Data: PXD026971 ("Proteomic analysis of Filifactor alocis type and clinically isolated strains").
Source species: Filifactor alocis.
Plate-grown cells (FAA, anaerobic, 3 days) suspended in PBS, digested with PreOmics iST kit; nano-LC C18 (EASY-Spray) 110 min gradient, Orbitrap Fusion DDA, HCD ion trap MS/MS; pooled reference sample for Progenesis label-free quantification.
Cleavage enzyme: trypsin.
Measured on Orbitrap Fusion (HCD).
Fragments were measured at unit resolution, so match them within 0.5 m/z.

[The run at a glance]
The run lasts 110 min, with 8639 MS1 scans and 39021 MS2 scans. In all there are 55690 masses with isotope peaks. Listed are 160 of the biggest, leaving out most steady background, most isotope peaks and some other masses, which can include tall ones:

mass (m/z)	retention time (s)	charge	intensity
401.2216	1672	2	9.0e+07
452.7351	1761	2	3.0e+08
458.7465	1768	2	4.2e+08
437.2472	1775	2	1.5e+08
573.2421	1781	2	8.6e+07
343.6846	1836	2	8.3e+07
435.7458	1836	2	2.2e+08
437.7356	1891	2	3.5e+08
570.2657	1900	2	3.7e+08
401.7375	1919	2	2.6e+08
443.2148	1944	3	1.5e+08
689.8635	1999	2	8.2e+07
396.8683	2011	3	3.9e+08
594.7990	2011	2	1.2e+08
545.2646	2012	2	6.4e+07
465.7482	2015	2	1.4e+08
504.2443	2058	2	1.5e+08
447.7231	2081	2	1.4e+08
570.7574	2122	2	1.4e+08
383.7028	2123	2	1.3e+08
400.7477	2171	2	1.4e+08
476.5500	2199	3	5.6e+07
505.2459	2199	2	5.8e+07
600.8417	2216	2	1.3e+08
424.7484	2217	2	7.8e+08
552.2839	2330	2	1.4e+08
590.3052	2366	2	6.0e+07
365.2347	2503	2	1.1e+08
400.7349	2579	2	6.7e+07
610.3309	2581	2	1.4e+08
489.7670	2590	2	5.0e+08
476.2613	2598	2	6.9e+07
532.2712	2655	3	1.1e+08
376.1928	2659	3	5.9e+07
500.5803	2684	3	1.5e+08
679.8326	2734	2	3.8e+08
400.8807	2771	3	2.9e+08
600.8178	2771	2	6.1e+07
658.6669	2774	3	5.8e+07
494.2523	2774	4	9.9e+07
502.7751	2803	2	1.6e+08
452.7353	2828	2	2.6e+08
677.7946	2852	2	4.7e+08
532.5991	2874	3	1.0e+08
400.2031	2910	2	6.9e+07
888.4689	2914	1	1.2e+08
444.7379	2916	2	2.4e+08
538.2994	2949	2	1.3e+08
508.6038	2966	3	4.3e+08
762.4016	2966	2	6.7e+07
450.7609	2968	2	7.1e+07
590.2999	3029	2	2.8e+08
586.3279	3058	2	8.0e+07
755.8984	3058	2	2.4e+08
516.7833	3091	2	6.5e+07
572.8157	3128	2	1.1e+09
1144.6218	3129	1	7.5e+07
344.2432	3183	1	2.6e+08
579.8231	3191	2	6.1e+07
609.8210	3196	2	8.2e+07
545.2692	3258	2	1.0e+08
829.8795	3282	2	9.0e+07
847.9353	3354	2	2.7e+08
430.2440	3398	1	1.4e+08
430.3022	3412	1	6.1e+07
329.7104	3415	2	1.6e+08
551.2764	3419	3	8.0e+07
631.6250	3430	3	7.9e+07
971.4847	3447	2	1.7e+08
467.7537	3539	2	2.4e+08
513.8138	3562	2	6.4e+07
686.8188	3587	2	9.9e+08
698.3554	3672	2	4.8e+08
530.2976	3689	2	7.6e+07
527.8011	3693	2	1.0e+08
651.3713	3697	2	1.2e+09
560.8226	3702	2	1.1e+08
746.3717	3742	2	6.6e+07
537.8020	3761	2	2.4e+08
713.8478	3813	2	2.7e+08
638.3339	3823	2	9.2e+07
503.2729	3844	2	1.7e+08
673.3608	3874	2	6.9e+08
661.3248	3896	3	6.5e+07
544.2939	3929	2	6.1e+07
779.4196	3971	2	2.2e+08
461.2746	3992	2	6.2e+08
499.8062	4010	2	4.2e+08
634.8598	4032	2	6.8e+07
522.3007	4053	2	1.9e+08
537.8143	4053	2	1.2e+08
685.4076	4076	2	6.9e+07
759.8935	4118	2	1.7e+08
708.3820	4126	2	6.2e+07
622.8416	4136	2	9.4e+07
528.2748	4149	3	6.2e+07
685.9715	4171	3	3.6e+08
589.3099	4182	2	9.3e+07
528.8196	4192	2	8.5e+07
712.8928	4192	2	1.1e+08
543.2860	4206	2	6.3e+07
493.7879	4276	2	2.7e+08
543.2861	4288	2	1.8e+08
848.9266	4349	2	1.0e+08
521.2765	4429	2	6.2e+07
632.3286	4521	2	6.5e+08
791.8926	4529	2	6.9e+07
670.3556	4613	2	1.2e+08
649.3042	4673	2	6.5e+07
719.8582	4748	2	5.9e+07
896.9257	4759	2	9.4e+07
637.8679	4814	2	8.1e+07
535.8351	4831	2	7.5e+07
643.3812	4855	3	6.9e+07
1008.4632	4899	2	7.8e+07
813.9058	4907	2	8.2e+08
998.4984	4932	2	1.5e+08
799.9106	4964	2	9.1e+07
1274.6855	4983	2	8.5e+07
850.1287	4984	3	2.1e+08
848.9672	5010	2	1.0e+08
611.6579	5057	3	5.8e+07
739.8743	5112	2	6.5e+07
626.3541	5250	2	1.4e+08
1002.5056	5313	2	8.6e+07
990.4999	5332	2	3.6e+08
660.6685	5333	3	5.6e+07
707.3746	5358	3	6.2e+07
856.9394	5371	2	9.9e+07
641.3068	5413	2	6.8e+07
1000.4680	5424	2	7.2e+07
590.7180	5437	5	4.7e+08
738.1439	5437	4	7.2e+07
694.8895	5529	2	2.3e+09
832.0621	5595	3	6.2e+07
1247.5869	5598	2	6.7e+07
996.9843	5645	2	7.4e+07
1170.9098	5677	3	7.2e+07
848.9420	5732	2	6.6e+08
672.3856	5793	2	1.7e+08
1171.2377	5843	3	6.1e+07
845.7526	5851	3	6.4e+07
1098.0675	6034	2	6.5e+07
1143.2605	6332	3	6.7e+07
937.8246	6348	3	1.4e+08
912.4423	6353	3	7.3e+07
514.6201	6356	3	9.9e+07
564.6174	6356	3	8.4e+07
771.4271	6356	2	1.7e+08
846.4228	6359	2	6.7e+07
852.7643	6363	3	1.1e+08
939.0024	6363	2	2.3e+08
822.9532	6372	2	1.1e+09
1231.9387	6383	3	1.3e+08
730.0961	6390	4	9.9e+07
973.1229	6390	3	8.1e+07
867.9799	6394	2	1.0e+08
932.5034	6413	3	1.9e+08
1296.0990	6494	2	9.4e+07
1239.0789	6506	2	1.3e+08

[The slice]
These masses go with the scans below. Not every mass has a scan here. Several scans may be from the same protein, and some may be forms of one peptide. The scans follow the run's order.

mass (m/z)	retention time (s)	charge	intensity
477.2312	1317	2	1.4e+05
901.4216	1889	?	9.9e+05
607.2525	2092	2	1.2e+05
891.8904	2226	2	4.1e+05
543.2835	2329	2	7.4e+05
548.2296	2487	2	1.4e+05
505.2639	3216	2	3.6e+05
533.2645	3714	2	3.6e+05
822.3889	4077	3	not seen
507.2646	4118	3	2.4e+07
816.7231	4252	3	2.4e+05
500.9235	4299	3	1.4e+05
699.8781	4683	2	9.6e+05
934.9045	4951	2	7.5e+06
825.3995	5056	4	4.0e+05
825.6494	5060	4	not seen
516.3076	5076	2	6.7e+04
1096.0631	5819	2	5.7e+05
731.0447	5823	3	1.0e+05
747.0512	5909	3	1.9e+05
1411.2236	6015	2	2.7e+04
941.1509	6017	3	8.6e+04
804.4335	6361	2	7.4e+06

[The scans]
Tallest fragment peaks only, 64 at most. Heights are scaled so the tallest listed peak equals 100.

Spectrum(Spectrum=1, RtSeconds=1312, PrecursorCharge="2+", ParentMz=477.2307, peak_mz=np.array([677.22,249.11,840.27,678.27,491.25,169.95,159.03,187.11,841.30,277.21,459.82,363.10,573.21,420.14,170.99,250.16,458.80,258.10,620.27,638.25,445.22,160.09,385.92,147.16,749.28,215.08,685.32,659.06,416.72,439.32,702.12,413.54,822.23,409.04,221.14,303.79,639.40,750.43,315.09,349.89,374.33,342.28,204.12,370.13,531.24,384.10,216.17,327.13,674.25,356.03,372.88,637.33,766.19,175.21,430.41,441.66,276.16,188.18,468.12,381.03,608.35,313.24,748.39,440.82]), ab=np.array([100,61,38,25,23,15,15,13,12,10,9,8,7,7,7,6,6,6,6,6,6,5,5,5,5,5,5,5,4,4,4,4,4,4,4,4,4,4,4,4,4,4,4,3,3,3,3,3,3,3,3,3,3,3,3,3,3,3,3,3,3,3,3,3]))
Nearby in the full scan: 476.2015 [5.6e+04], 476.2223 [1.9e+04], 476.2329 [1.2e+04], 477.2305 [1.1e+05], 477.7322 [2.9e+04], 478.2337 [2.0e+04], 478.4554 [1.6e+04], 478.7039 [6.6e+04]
First choice: LYGEAGSEK - 0.98
Interpreted peaks:
y1: 147.16
y2: 276.16
y3: 363.10
y4: 420.14
y5: 491.25
y6: 620.27
y7: 677.22
y8: 840.27
b2: 277.21
y2-H2O: 258.10
b4-H2O: 445.22
b6-H2O: 573.21
a2: 249.11
y8 iso1: 841.30

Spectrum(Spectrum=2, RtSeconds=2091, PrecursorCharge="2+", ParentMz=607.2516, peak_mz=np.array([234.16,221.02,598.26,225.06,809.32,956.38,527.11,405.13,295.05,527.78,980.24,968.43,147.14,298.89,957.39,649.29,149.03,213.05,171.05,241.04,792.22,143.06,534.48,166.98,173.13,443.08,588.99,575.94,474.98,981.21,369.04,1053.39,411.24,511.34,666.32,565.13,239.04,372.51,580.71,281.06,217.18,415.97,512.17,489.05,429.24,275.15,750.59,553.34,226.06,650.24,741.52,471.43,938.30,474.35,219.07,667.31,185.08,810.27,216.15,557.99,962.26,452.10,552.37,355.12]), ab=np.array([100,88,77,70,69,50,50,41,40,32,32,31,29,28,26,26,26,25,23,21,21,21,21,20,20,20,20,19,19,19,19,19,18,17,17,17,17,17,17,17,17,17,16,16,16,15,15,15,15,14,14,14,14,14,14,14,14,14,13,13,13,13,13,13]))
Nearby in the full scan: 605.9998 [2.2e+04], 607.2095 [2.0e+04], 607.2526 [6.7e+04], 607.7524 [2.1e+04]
First choice: C(+57.02)PFC(+57.02)NSVDSK - 0.99
Interpreted peaks:
y1: 147.14
y2: 234.16
y6: 649.29
y7: 809.32
y8: 956.38
y9: 1053.39
y9(2+): 527.11
b3: 405.13
b4: 565.13
b8: 980.24
y2-H2O: 216.15
b8-H2O: 962.26
precursor-H2O(2+): 598.26
y6 iso1: 650.24
y7 iso1: 810.27
y8 iso1: 957.39
b8 iso1: 981.21

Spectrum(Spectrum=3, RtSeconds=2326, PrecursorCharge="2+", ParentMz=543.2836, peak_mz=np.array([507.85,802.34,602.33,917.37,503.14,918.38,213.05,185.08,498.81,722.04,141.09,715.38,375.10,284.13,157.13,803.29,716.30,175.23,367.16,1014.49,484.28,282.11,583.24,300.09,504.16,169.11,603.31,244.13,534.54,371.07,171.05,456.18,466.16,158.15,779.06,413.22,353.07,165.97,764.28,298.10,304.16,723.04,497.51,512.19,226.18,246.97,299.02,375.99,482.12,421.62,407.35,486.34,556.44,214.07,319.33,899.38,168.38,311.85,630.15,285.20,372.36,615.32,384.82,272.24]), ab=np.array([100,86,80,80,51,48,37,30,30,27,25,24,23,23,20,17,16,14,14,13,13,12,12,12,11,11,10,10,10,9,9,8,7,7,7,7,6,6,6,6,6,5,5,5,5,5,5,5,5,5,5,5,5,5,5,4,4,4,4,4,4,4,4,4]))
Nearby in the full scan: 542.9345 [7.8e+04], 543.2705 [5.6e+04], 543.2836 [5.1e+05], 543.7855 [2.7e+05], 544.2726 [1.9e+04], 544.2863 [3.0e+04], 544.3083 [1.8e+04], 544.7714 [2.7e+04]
First choice: APDSLVQAER - 0.99
Interpreted peaks:
y1: 175.23
y2: 304.16
y3: 375.10
y4: 503.14
y5: 602.33
y6: 715.38
y7: 802.34
y8: 917.37
y9: 1014.49
y9(2+): 507.85
b2: 169.11
b3: 284.13
b4: 371.07
b5: 484.28
b6: 583.24
y1-H2O: 157.13
y4-NH3: 486.34
y8-H2O: 899.38
y9-H2O(2+): 498.81
b4-H2O: 353.07
b5-H2O: 466.16
b8-H2O: 764.28
a2: 141.09
precursor-H2O(2+): 534.54
y3 iso1: 375.99
y4 iso1: 504.16
y5 iso1: 603.31
y7 iso1: 803.29
y8 iso1: 918.38

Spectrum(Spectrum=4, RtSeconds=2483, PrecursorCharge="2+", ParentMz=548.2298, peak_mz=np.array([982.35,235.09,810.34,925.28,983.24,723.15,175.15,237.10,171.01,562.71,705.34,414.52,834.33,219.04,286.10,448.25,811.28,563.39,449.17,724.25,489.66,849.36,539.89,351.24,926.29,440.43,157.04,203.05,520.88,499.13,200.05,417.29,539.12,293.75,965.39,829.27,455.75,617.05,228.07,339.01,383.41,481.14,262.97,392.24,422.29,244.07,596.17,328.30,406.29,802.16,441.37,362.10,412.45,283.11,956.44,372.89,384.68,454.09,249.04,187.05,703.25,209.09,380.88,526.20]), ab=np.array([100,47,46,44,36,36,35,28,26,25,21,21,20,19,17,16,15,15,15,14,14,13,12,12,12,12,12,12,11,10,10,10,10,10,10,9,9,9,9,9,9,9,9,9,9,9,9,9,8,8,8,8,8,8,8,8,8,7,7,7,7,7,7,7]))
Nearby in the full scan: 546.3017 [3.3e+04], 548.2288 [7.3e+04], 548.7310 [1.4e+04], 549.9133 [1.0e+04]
First choice: LGDSC(+57.02)DWSR - 0.99
Interpreted peaks:
y1: 175.15
y3: 448.25
y4: 563.39
y5: 723.15
y5(2+): 362.10
y6: 810.34
y7: 925.28
y8: 982.35
b2: 171.01
b3: 286.10
b7: 834.33
y1-H2O: 157.04
y7-H2O(2+): 454.09
y8-NH3: 965.39
precursor-H2O(2+): 539.12
y5 iso1: 724.25
y6 iso1: 811.28
y7 iso1: 926.29
y8 iso1: 983.24

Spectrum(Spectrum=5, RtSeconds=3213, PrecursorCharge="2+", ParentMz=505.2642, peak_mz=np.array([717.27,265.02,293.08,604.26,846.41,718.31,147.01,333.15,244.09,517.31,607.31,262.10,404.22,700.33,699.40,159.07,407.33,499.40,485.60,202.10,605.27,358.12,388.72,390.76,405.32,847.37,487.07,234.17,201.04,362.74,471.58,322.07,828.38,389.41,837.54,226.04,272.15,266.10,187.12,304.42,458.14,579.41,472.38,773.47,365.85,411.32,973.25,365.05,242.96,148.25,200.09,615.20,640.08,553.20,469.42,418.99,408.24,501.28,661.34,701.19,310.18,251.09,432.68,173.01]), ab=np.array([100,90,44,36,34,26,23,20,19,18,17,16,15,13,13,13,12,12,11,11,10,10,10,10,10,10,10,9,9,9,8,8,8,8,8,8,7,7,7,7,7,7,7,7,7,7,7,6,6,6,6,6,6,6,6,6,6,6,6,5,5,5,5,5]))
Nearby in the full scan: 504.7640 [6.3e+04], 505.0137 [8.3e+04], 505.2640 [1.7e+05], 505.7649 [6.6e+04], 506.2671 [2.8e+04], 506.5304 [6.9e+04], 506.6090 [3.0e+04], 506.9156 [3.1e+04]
First choice: YELSLAADK - 0.99
Interpreted peaks:
y1: 147.01
y2: 262.10
y3: 333.15
y4: 404.22
y5: 517.31
y6: 604.26
y7: 717.27
y8: 846.41
b2: 293.08
y2-H2O: 244.09
y7-H2O: 699.40
y7-NH3: 700.33
y8-H2O: 828.38
a2: 265.02
y6 iso1: 605.27
y7-NH3 iso1: 701.19
y7 iso1: 718.31
y8 iso1: 847.37

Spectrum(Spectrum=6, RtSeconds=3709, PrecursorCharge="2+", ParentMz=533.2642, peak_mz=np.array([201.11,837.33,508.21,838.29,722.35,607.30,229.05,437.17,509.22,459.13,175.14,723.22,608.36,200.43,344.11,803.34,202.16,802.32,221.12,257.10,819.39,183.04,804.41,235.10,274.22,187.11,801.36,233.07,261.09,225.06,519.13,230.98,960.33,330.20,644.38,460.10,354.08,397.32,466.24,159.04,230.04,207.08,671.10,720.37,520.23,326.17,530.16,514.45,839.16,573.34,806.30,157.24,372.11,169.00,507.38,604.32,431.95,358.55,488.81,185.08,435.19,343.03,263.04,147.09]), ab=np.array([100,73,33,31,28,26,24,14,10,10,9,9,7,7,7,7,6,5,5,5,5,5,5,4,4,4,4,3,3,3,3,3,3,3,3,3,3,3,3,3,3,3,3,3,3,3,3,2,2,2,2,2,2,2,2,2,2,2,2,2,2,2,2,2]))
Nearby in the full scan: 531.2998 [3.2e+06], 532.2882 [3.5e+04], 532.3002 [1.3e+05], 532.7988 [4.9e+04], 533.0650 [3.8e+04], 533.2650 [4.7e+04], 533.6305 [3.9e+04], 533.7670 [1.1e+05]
First choice: DLDDVAYVR - 0.99
Interpreted peaks:
y1: 175.14
y2: 274.22
y3: 437.17
y4: 508.21
y5: 607.30
y6: 722.35
y7: 837.33
b2: 229.05
b3: 344.11
b4: 459.13
y2-NH3: 257.10
y7-H2O: 819.39
b3-H2O: 326.17
a2: 201.11
a5: 530.16
b4 iso1: 460.10
y4 iso1: 509.22
y5 iso1: 608.36
y6 iso1: 723.22
y7 iso1: 838.29

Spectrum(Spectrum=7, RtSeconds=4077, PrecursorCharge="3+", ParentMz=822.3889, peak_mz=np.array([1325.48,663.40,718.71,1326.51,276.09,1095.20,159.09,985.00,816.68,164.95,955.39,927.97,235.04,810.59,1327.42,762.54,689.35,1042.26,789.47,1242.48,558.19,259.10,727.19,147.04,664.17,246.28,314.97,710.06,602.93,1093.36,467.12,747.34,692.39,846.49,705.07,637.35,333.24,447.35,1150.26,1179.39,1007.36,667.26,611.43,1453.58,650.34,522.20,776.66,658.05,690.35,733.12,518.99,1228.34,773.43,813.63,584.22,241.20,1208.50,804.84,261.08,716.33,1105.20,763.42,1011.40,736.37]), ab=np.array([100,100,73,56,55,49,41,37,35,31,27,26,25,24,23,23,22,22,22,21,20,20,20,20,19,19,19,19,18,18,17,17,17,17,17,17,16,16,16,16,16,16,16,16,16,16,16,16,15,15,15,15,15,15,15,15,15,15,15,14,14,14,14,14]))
First choice: M(+15.99)QGYDTLWQPGTDHASIATEVK isolated at M+1 - 0.99
Interpreted peaks:
y1: 147.04
y2: 246.28
y7: 747.34
y9: 955.39
y12: 1228.34
y13: 1325.48
y13(2+): 663.40
y14: 1453.58
y14(2+): 727.19
y17(2+): 927.97
y18(2+): 985.00
y20(2+): 1095.20
b2: 276.09
b8: 1011.40
b3-H2O: 314.97
a10: 1208.50
imm. W: 159.09
y13 iso1: 1326.51

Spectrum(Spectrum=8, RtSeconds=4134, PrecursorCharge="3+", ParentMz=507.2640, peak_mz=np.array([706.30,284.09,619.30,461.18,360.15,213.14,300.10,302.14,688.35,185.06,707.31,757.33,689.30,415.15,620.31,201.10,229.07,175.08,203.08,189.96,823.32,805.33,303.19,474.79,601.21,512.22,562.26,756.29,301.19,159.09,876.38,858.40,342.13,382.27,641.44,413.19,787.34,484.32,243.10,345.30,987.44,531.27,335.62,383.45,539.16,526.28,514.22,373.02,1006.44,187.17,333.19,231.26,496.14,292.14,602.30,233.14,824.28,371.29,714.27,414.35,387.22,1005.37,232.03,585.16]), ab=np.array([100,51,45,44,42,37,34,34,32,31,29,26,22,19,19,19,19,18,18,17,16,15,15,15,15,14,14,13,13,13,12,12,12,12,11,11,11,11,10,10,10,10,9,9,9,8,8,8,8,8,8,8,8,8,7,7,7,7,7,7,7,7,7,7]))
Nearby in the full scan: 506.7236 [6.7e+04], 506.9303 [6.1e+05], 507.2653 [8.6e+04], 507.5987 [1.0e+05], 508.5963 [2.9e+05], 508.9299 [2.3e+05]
First choice: none found

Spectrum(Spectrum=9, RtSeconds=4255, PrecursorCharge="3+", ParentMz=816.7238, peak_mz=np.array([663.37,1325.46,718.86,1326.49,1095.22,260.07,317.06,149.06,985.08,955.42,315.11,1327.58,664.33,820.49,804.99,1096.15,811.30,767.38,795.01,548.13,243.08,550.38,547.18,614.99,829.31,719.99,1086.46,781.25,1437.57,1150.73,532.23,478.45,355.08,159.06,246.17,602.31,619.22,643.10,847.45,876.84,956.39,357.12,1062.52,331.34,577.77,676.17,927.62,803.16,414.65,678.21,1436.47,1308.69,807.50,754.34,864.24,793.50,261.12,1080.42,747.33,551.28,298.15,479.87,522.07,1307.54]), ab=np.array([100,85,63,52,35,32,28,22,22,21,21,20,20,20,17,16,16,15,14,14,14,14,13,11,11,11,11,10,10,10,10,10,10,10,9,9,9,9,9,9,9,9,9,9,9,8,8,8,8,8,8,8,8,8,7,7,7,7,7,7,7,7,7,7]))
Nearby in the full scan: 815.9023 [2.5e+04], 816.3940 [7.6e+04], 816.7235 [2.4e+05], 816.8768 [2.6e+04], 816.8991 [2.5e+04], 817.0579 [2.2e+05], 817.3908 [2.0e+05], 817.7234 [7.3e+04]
First choice: MQGYDTLWQPGTDHASIATEVK - 0.99
Interpreted peaks:
y2: 246.17
y5: 547.18
y7: 747.33
y9: 955.42
y9(2+): 478.45
y12(2+): 614.99
y13: 1325.46
y13(2+): 663.37
y15(2+): 820.49
y16(2+): 876.84
y17(2+): 927.62
y18(2+): 985.08
y20(2+): 1095.22
b2: 260.07
b3: 317.06
b5(2+): 298.15
y3-H2O: 357.12
y13-H2O: 1307.54
y13-NH3: 1308.69
b2-NH3: 243.08
b6-H2O: 678.21
a7: 781.25
y14-NH3(2+) or y14-H2O(2+): 718.86
imm. W: 159.06
y9 iso1: 956.39
y13 iso1: 1326.49

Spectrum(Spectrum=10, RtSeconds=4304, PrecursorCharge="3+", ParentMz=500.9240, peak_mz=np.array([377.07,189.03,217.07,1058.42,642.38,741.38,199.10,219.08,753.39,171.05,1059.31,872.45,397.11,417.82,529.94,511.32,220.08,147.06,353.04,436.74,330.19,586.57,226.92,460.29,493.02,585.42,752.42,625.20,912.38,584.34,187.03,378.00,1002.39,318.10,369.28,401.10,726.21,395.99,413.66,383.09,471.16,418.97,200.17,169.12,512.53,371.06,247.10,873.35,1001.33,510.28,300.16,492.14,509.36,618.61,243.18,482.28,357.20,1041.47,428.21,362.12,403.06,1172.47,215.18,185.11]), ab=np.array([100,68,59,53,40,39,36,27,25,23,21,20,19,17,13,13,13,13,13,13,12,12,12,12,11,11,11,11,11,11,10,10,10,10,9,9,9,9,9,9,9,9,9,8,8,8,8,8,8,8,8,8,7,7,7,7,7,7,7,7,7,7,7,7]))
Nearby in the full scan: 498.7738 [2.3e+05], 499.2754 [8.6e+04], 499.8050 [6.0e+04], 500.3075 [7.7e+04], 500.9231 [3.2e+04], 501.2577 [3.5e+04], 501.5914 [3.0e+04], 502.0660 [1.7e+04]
First choice: SELIGEMVMNHLK - 0.99
Interpreted peaks:
y1: 147.06
y3: 397.11
y4: 511.32
y5: 642.38
y6: 741.38
y6(2+): 371.06
y7: 872.45
y7(2+): 436.74
y8: 1001.33
y9: 1058.42
y9(2+): 529.94
y10(2+): 586.57
b2: 217.07
b3: 330.19
y2-NH3: 243.18
y8-H2O(2+): 492.14
y9-NH3: 1041.47
b5-H2O: 482.28
a2: 189.03
b2-H2O or y3(2+): 199.10
y7 iso1: 873.35
y9 iso1: 1059.31

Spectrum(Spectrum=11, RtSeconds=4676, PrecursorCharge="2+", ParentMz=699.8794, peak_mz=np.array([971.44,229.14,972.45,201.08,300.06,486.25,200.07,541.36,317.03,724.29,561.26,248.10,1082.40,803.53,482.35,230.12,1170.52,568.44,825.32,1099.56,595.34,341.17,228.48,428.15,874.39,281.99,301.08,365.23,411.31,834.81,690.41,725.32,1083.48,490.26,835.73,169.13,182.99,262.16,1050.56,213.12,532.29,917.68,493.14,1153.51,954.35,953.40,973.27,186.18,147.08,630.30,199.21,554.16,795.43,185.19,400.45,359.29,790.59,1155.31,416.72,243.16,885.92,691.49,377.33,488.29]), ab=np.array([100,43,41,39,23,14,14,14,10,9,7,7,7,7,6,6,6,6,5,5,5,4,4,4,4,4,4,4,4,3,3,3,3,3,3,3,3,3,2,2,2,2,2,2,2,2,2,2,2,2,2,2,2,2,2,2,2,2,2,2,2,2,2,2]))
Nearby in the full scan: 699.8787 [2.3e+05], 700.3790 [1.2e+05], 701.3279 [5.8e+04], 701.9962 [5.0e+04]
First choice: DLAQPALEALETK - 0.99
Interpreted peaks:
y1: 147.08
y2: 248.10
y4: 490.26
y5: 561.26
y6: 690.41
y7: 803.53
y8: 874.39
y9: 971.44
y9(2+): 486.25
y10: 1099.56
y11: 1170.52
b2: 229.14
b3: 300.06
b4: 428.15
y9-H2O: 953.40
y10-H2O(2+): 541.36
y11-NH3: 1153.51
b3-H2O: 281.99
a2: 201.08
y6 iso1: 691.49
y9 iso1: 972.45

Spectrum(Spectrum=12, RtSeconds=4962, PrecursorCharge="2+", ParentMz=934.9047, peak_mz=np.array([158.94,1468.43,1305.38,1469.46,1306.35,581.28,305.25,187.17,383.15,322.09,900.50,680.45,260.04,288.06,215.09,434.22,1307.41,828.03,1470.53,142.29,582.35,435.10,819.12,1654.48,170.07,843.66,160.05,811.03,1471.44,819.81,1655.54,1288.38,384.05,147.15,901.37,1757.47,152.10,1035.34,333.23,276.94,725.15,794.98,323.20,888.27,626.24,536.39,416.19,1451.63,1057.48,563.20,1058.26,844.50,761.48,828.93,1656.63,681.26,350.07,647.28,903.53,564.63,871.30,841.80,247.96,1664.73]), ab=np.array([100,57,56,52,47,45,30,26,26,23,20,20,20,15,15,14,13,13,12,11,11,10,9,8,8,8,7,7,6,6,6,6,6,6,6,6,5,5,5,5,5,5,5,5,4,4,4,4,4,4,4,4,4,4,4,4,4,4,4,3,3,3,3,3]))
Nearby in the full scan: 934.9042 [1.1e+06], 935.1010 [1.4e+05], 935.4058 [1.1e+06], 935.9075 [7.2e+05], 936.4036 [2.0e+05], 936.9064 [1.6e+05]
First choice: no confident match

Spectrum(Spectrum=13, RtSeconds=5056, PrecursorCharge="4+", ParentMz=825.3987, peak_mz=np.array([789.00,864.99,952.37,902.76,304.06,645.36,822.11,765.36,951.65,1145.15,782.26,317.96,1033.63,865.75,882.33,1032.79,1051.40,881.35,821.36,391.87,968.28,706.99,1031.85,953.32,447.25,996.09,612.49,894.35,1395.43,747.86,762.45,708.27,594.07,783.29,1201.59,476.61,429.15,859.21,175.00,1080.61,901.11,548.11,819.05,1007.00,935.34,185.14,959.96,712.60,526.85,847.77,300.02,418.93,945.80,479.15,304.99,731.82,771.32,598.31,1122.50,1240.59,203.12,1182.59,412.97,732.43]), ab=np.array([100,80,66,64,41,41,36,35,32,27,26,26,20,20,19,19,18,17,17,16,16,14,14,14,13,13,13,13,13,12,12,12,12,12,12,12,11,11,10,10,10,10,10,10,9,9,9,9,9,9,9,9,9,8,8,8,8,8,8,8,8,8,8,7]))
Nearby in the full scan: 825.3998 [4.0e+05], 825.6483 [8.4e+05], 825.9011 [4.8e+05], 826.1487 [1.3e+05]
First choice: DSDEFLEVATTRPETIVGDTAVAVHPEDER - 0.99
Interpreted peaks:
y1: 175.00
y2: 304.06
y4: 548.11
y5: 645.36
y6: 782.26
y6(2+): 391.87
y7: 881.35
y8: 952.37
y8(2+): 476.61
y9: 1051.40
y10: 1122.50
y13: 1395.43
y14(2+): 747.86
y18(2+): 968.28
y21(3+): 765.36
y22(2+): 1182.59
y22(3+): 789.00
y23(3+): 822.11
y24(3+): 864.99
y26(3+): 951.65
y28(3+): 1032.79
b2: 203.12
b3: 317.96
b5: 594.07
b8: 935.34
b3-H2O: 300.02
b4-H2O: 429.15
b16-NH3(2+) or b16-H2O(2+): 894.35
b16(2+) or y25(3+): 902.76
y6 iso1: 783.29
y8 iso1: 953.32

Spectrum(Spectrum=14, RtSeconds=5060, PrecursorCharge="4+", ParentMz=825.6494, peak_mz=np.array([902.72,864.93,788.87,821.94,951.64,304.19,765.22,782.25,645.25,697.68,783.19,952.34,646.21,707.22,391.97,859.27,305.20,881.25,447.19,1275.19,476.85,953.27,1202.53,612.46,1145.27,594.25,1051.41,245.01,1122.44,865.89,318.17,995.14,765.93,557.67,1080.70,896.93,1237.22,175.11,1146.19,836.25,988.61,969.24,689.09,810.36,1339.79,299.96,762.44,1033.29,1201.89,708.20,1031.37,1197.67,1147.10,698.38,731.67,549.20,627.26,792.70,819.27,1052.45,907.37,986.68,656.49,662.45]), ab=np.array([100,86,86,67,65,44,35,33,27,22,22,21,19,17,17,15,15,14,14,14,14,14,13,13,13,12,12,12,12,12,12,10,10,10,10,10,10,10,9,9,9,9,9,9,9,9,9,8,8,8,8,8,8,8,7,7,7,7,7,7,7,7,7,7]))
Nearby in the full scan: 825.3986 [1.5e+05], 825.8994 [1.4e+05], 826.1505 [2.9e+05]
First choice: DSDEFLEVATTRPETIVGDTAVAVHPEDER isolated at M+1 - 0.99
Interpreted peaks:
y1: 175.11
y2: 304.19
y5: 645.25
y6: 782.25
y7: 881.25
y8: 952.34
y8(2+): 476.85
y9: 1051.41
y10: 1122.44
y11(2+): 612.46
y13(2+): 698.38
y19(3+): 697.68
y22(3+): 788.87
y23(3+): 821.94
y24(3+): 864.93
y26(3+): 951.64
b3: 318.17
b4: 447.19
b5: 594.25
b6: 707.22
b7: 836.25
y5-H2O: 627.26
b3-H2O: 299.96
b7-NH3: 819.27
a8: 907.37
y21(3+) or y6-NH3: 765.22
y25(3+) or b16(2+): 902.72
b6 iso1: 708.20
y8 iso1: 953.27
y9 iso1: 1052.45

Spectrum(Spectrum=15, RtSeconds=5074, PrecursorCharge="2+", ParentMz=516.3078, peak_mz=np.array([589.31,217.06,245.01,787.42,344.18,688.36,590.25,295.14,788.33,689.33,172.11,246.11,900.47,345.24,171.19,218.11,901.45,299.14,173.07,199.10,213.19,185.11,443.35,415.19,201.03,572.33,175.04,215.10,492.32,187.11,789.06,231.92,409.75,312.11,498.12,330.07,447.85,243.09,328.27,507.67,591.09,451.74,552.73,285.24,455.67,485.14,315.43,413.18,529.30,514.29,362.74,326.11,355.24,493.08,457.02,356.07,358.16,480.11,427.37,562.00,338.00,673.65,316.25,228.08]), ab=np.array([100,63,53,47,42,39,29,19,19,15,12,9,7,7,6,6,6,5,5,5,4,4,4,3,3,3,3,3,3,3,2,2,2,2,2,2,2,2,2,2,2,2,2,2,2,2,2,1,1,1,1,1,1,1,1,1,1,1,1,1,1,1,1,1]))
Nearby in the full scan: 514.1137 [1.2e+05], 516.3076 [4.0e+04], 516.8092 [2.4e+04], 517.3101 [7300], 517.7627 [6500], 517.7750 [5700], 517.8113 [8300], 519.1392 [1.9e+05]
First choice: MLVVPFIGR - 0.99
Interpreted peaks:
y1: 175.04
y4: 492.32
y5: 589.31
y5(2+): 295.14
y6: 688.36
y7: 787.42
y8: 900.47
b2: 245.01
b3: 344.18
b4: 443.35
y2-NH3: 215.10
y5-NH3: 572.33
a2: 217.06
a4: 415.19
y5 iso1: 590.25
y6 iso1: 689.33
y7 iso1: 788.33

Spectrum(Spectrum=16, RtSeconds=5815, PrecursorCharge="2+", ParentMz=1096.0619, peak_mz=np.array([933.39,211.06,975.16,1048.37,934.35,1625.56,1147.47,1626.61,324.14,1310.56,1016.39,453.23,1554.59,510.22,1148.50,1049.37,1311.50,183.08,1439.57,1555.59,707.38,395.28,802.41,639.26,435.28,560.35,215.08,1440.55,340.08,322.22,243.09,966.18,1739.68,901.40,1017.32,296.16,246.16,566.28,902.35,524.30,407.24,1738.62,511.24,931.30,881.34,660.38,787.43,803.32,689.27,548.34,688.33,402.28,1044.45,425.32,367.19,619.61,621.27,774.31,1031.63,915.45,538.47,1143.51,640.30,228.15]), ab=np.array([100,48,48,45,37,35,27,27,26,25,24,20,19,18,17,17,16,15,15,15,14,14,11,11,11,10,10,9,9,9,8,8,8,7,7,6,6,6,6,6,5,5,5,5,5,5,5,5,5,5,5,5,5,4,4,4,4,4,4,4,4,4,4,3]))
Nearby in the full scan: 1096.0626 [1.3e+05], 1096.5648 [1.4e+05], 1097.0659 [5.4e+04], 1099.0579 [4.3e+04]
First choice: EIPLIADEYVDPEFGTGVVK - 0.99
Interpreted peaks:
y2: 246.16
y4: 402.28
y6: 560.35
y7: 707.38
y9: 933.39
y10: 1048.37
y11: 1147.47
y12: 1310.56
y13: 1439.57
y14: 1554.59
y15: 1625.56
y16: 1738.62
y18(2+): 975.16
y19(2+): 1031.63
b2: 243.09
b3: 340.08
b4: 453.23
b5: 566.28
b8: 881.34
b9: 1044.45
b10: 1143.51
y2-H2O: 228.15
y7-H2O: 689.27
y9-H2O: 915.45
b4-H2O: 435.28
b5-H2O: 548.34
a2: 215.08
a9: 1016.39
y9 iso1: 934.35
y10 iso1: 1049.37
y11 iso1: 1148.50
y12 iso1: 1311.50
y13 iso1: 1440.55
y14 iso1: 1555.59
y15 iso1: 1626.61

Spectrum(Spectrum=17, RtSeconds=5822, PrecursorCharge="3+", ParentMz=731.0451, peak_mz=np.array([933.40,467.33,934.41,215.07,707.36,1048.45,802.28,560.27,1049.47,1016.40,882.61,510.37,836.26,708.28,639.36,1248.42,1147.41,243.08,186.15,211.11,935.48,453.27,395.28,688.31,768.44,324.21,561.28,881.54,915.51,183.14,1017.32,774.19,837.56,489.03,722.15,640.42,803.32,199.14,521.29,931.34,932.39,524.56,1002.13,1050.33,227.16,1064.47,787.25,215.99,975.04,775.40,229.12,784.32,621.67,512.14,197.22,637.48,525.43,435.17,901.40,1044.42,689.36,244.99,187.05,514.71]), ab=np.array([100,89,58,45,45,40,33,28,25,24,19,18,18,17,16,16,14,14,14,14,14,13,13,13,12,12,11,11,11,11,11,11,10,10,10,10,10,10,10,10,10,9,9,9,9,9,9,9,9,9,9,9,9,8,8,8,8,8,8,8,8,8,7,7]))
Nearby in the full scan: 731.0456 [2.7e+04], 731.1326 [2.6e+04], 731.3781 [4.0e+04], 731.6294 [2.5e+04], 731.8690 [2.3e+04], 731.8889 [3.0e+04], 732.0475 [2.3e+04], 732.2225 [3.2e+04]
Same neutral mass as scan 16, at another charge and at about the same time. Shared peaks include that scan's b8, b9, y6, y7, y9, y10, y11 and y18(2+).
First choice: EIPLIADEYVDPEFGTGVVK - 0.99
Interpreted peaks:
y6: 560.27
y7: 707.36
y9: 933.40
y9(2+): 467.33
y10: 1048.45
y10(2+): 524.56
y11: 1147.41
y18(2+): 975.04
b2: 243.08
b4: 453.27
b6: 637.48
b8: 881.54
b9: 1044.42
y2-NH3: 229.12
b4-H2O: 435.17
a2: 215.07
y6 iso1: 561.28
y7 iso1: 708.28
y9 iso1: 934.41
y10 iso1: 1049.47

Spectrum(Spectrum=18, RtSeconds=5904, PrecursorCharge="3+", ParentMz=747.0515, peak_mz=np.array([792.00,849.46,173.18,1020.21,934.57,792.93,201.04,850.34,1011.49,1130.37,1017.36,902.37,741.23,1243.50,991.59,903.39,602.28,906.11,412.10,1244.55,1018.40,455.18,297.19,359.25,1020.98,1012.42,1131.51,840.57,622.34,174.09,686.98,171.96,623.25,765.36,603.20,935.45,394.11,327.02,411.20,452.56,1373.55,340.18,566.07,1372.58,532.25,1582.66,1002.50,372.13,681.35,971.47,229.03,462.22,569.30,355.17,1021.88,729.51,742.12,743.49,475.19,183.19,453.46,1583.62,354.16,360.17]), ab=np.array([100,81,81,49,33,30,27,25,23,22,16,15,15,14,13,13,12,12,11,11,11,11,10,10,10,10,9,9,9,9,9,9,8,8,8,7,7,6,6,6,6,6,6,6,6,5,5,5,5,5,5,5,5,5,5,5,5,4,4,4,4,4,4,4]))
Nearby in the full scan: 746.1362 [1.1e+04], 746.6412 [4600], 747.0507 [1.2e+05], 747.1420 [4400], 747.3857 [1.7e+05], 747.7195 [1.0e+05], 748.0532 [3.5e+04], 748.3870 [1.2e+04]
First choice: SLGNGIDPLEIIDHYGADALR - 0.99
Interpreted peaks:
y3: 359.25
y6: 602.28
y7: 765.36
y8: 902.37
y9: 1017.36
y10: 1130.37
y11: 1243.50
y11(2+): 622.34
y12: 1372.58
y12(2+): 686.98
y13(2+): 743.49
y14: 1582.66
y14(2+): 792.00
y15(2+): 849.46
y16(2+): 906.11
y17(2+): 934.57
y18(2+): 991.59
y19(2+): 1020.21
b2: 201.04
b4: 372.13
y15-H2O(2+): 840.57
b2-H2O: 183.19
b4-H2O: 354.16
b4-NH3: 355.17
b5-H2O: 411.20
b5-NH3: 412.10
a2: 173.18
y19-NH3(2+) or y19-H2O(2+): 1011.49
precursor-H2O(3+): 741.23
y9 iso1: 1018.40
y10 iso1: 1131.51
y11 iso1: 1244.55
y12 iso1: 1373.55
y14 iso1: 1583.62

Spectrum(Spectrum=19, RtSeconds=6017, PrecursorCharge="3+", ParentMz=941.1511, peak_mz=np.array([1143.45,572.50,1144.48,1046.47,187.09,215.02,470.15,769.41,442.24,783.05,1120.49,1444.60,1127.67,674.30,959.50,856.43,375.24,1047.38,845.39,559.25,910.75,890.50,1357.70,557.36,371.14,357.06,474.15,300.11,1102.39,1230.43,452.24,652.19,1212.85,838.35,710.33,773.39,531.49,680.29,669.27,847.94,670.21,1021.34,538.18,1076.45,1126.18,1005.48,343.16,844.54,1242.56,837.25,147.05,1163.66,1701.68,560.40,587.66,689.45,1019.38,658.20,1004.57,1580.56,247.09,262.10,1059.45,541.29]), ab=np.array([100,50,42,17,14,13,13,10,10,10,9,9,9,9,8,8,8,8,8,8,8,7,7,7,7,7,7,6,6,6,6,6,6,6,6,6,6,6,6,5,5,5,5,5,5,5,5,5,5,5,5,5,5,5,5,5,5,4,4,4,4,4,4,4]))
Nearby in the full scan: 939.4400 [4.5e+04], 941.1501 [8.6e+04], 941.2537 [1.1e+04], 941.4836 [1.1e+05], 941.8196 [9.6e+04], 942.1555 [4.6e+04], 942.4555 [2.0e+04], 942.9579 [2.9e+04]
First choice: TLSSVSGLEFVQESDVPSDAVSIVIDK - 0.99
Interpreted peaks:
y1: 147.05
y2: 262.10
y3: 375.24
y4: 474.15
y6: 674.30
y7: 773.39
y8: 844.54
y9: 959.50
y10: 1046.47
y11: 1143.45
y11(2+): 572.50
y12: 1242.56
y13: 1357.70
y14: 1444.60
y16: 1701.68
b2: 215.02
b10: 1021.34
b11: 1120.49
b13(2+): 689.45
y3-H2O: 357.06
b4-H2O: 371.14
b5-H2O: 470.15
b9-H2O: 856.43
b11-H2O: 1102.39
b13-H2O(2+): 680.29
a2: 187.09
y10 iso1: 1047.38
y11 iso1: 1144.48

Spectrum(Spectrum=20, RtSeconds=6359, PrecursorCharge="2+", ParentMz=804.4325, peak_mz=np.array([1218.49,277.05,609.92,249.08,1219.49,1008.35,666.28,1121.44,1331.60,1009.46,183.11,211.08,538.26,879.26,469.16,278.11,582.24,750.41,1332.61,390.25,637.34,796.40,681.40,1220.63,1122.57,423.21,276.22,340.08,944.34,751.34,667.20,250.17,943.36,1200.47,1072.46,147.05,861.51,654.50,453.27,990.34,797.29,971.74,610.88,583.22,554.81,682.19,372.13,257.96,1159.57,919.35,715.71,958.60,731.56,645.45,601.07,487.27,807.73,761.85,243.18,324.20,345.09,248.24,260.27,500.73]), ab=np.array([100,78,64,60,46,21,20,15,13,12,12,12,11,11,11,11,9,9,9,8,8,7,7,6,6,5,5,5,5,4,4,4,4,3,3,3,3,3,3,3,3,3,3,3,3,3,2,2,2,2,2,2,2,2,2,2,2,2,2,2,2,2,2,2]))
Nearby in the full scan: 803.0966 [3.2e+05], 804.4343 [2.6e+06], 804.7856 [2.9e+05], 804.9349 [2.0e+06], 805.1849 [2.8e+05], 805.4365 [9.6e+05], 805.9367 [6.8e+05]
First choice: LYLPLEELVDFEK - 0.99
Interpreted peaks:
y1: 147.05
y2: 276.22
y3: 423.21
y4: 538.26
y5: 637.34
y6: 750.41
y7: 879.26
y8: 1008.35
y9: 1121.44
y10: 1218.49
y10(2+): 609.92
y11: 1331.60
y11(2+): 666.28
b2: 277.05
b3: 390.25
b4: 487.27
b11: 1332.61
y2-H2O: 257.96
y8-H2O: 990.34
y10-H2O: 1200.47
b3-H2O: 372.13
b4-H2O: 469.16
b5-H2O: 582.24
a2: 249.08
a8: 943.36
y6 iso1: 751.34
y8 iso1: 1009.46
y9 iso1: 1122.57
y10 iso1: 1219.49

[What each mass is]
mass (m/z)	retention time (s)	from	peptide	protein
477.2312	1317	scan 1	LYGEAGSEK	valS
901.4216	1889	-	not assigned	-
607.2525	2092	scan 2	C(+57.02)PFC(+57.02)NSVDSK	nrdR
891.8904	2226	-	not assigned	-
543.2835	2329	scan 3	APDSLVQAER	valS
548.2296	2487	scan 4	LGDSC(+57.02)DWSR	valS
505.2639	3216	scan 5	YELSLAADK	valS
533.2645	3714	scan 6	DLDDVAYVR	nrdR
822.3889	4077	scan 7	M(+15.99)QGYDTLWQPGTDHASIATEVK isolated at M+1	valS
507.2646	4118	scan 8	not assigned	-
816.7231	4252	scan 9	MQGYDTLWQPGTDHASIATEVK	valS
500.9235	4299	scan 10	SELIGEMVMNHLK	nrdR
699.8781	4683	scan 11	DLAQPALEALETK	valS
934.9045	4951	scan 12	not assigned	-
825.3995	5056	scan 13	DSDEFLEVATTRPETIVGDTAVAVHPEDER	valS
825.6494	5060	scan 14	DSDEFLEVATTRPETIVGDTAVAVHPEDER isolated at M+1	valS
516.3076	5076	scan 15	MLVVPFIGR	valS
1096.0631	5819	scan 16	EIPLIADEYVDPEFGTGVVK	valS
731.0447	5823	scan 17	EIPLIADEYVDPEFGTGVVK	valS
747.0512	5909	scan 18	SLGNGIDPLEIIDHYGADALR	valS
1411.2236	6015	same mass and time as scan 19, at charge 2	TLSSVSGLEFVQESDVPSDAVSIVIDK	valS
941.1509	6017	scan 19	TLSSVSGLEFVQESDVPSDAVSIVIDK	valS
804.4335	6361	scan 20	LYLPLEELVDFEK	valS

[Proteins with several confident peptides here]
- Scans 1, 3, 4, 5, 7, 9, 11, 13, 14, 15, 16, 17, 18, 19 and 20: 12 peptides of Valine--tRNA ligase (valS, D6GR27). These scans cover residues 75-96, 139-147, 213-242, 250-278, 371-383, 533-553, 636-644, 665-673, 781-807, 810-822 and 854-863 of its 885 residues.
- Scans 2, 6 and 10: 3 peptides of Transcriptional repressor NrdR (nrdR, D6GRV8). These scans cover residues 3-12 and 105-126 of its 154 residues.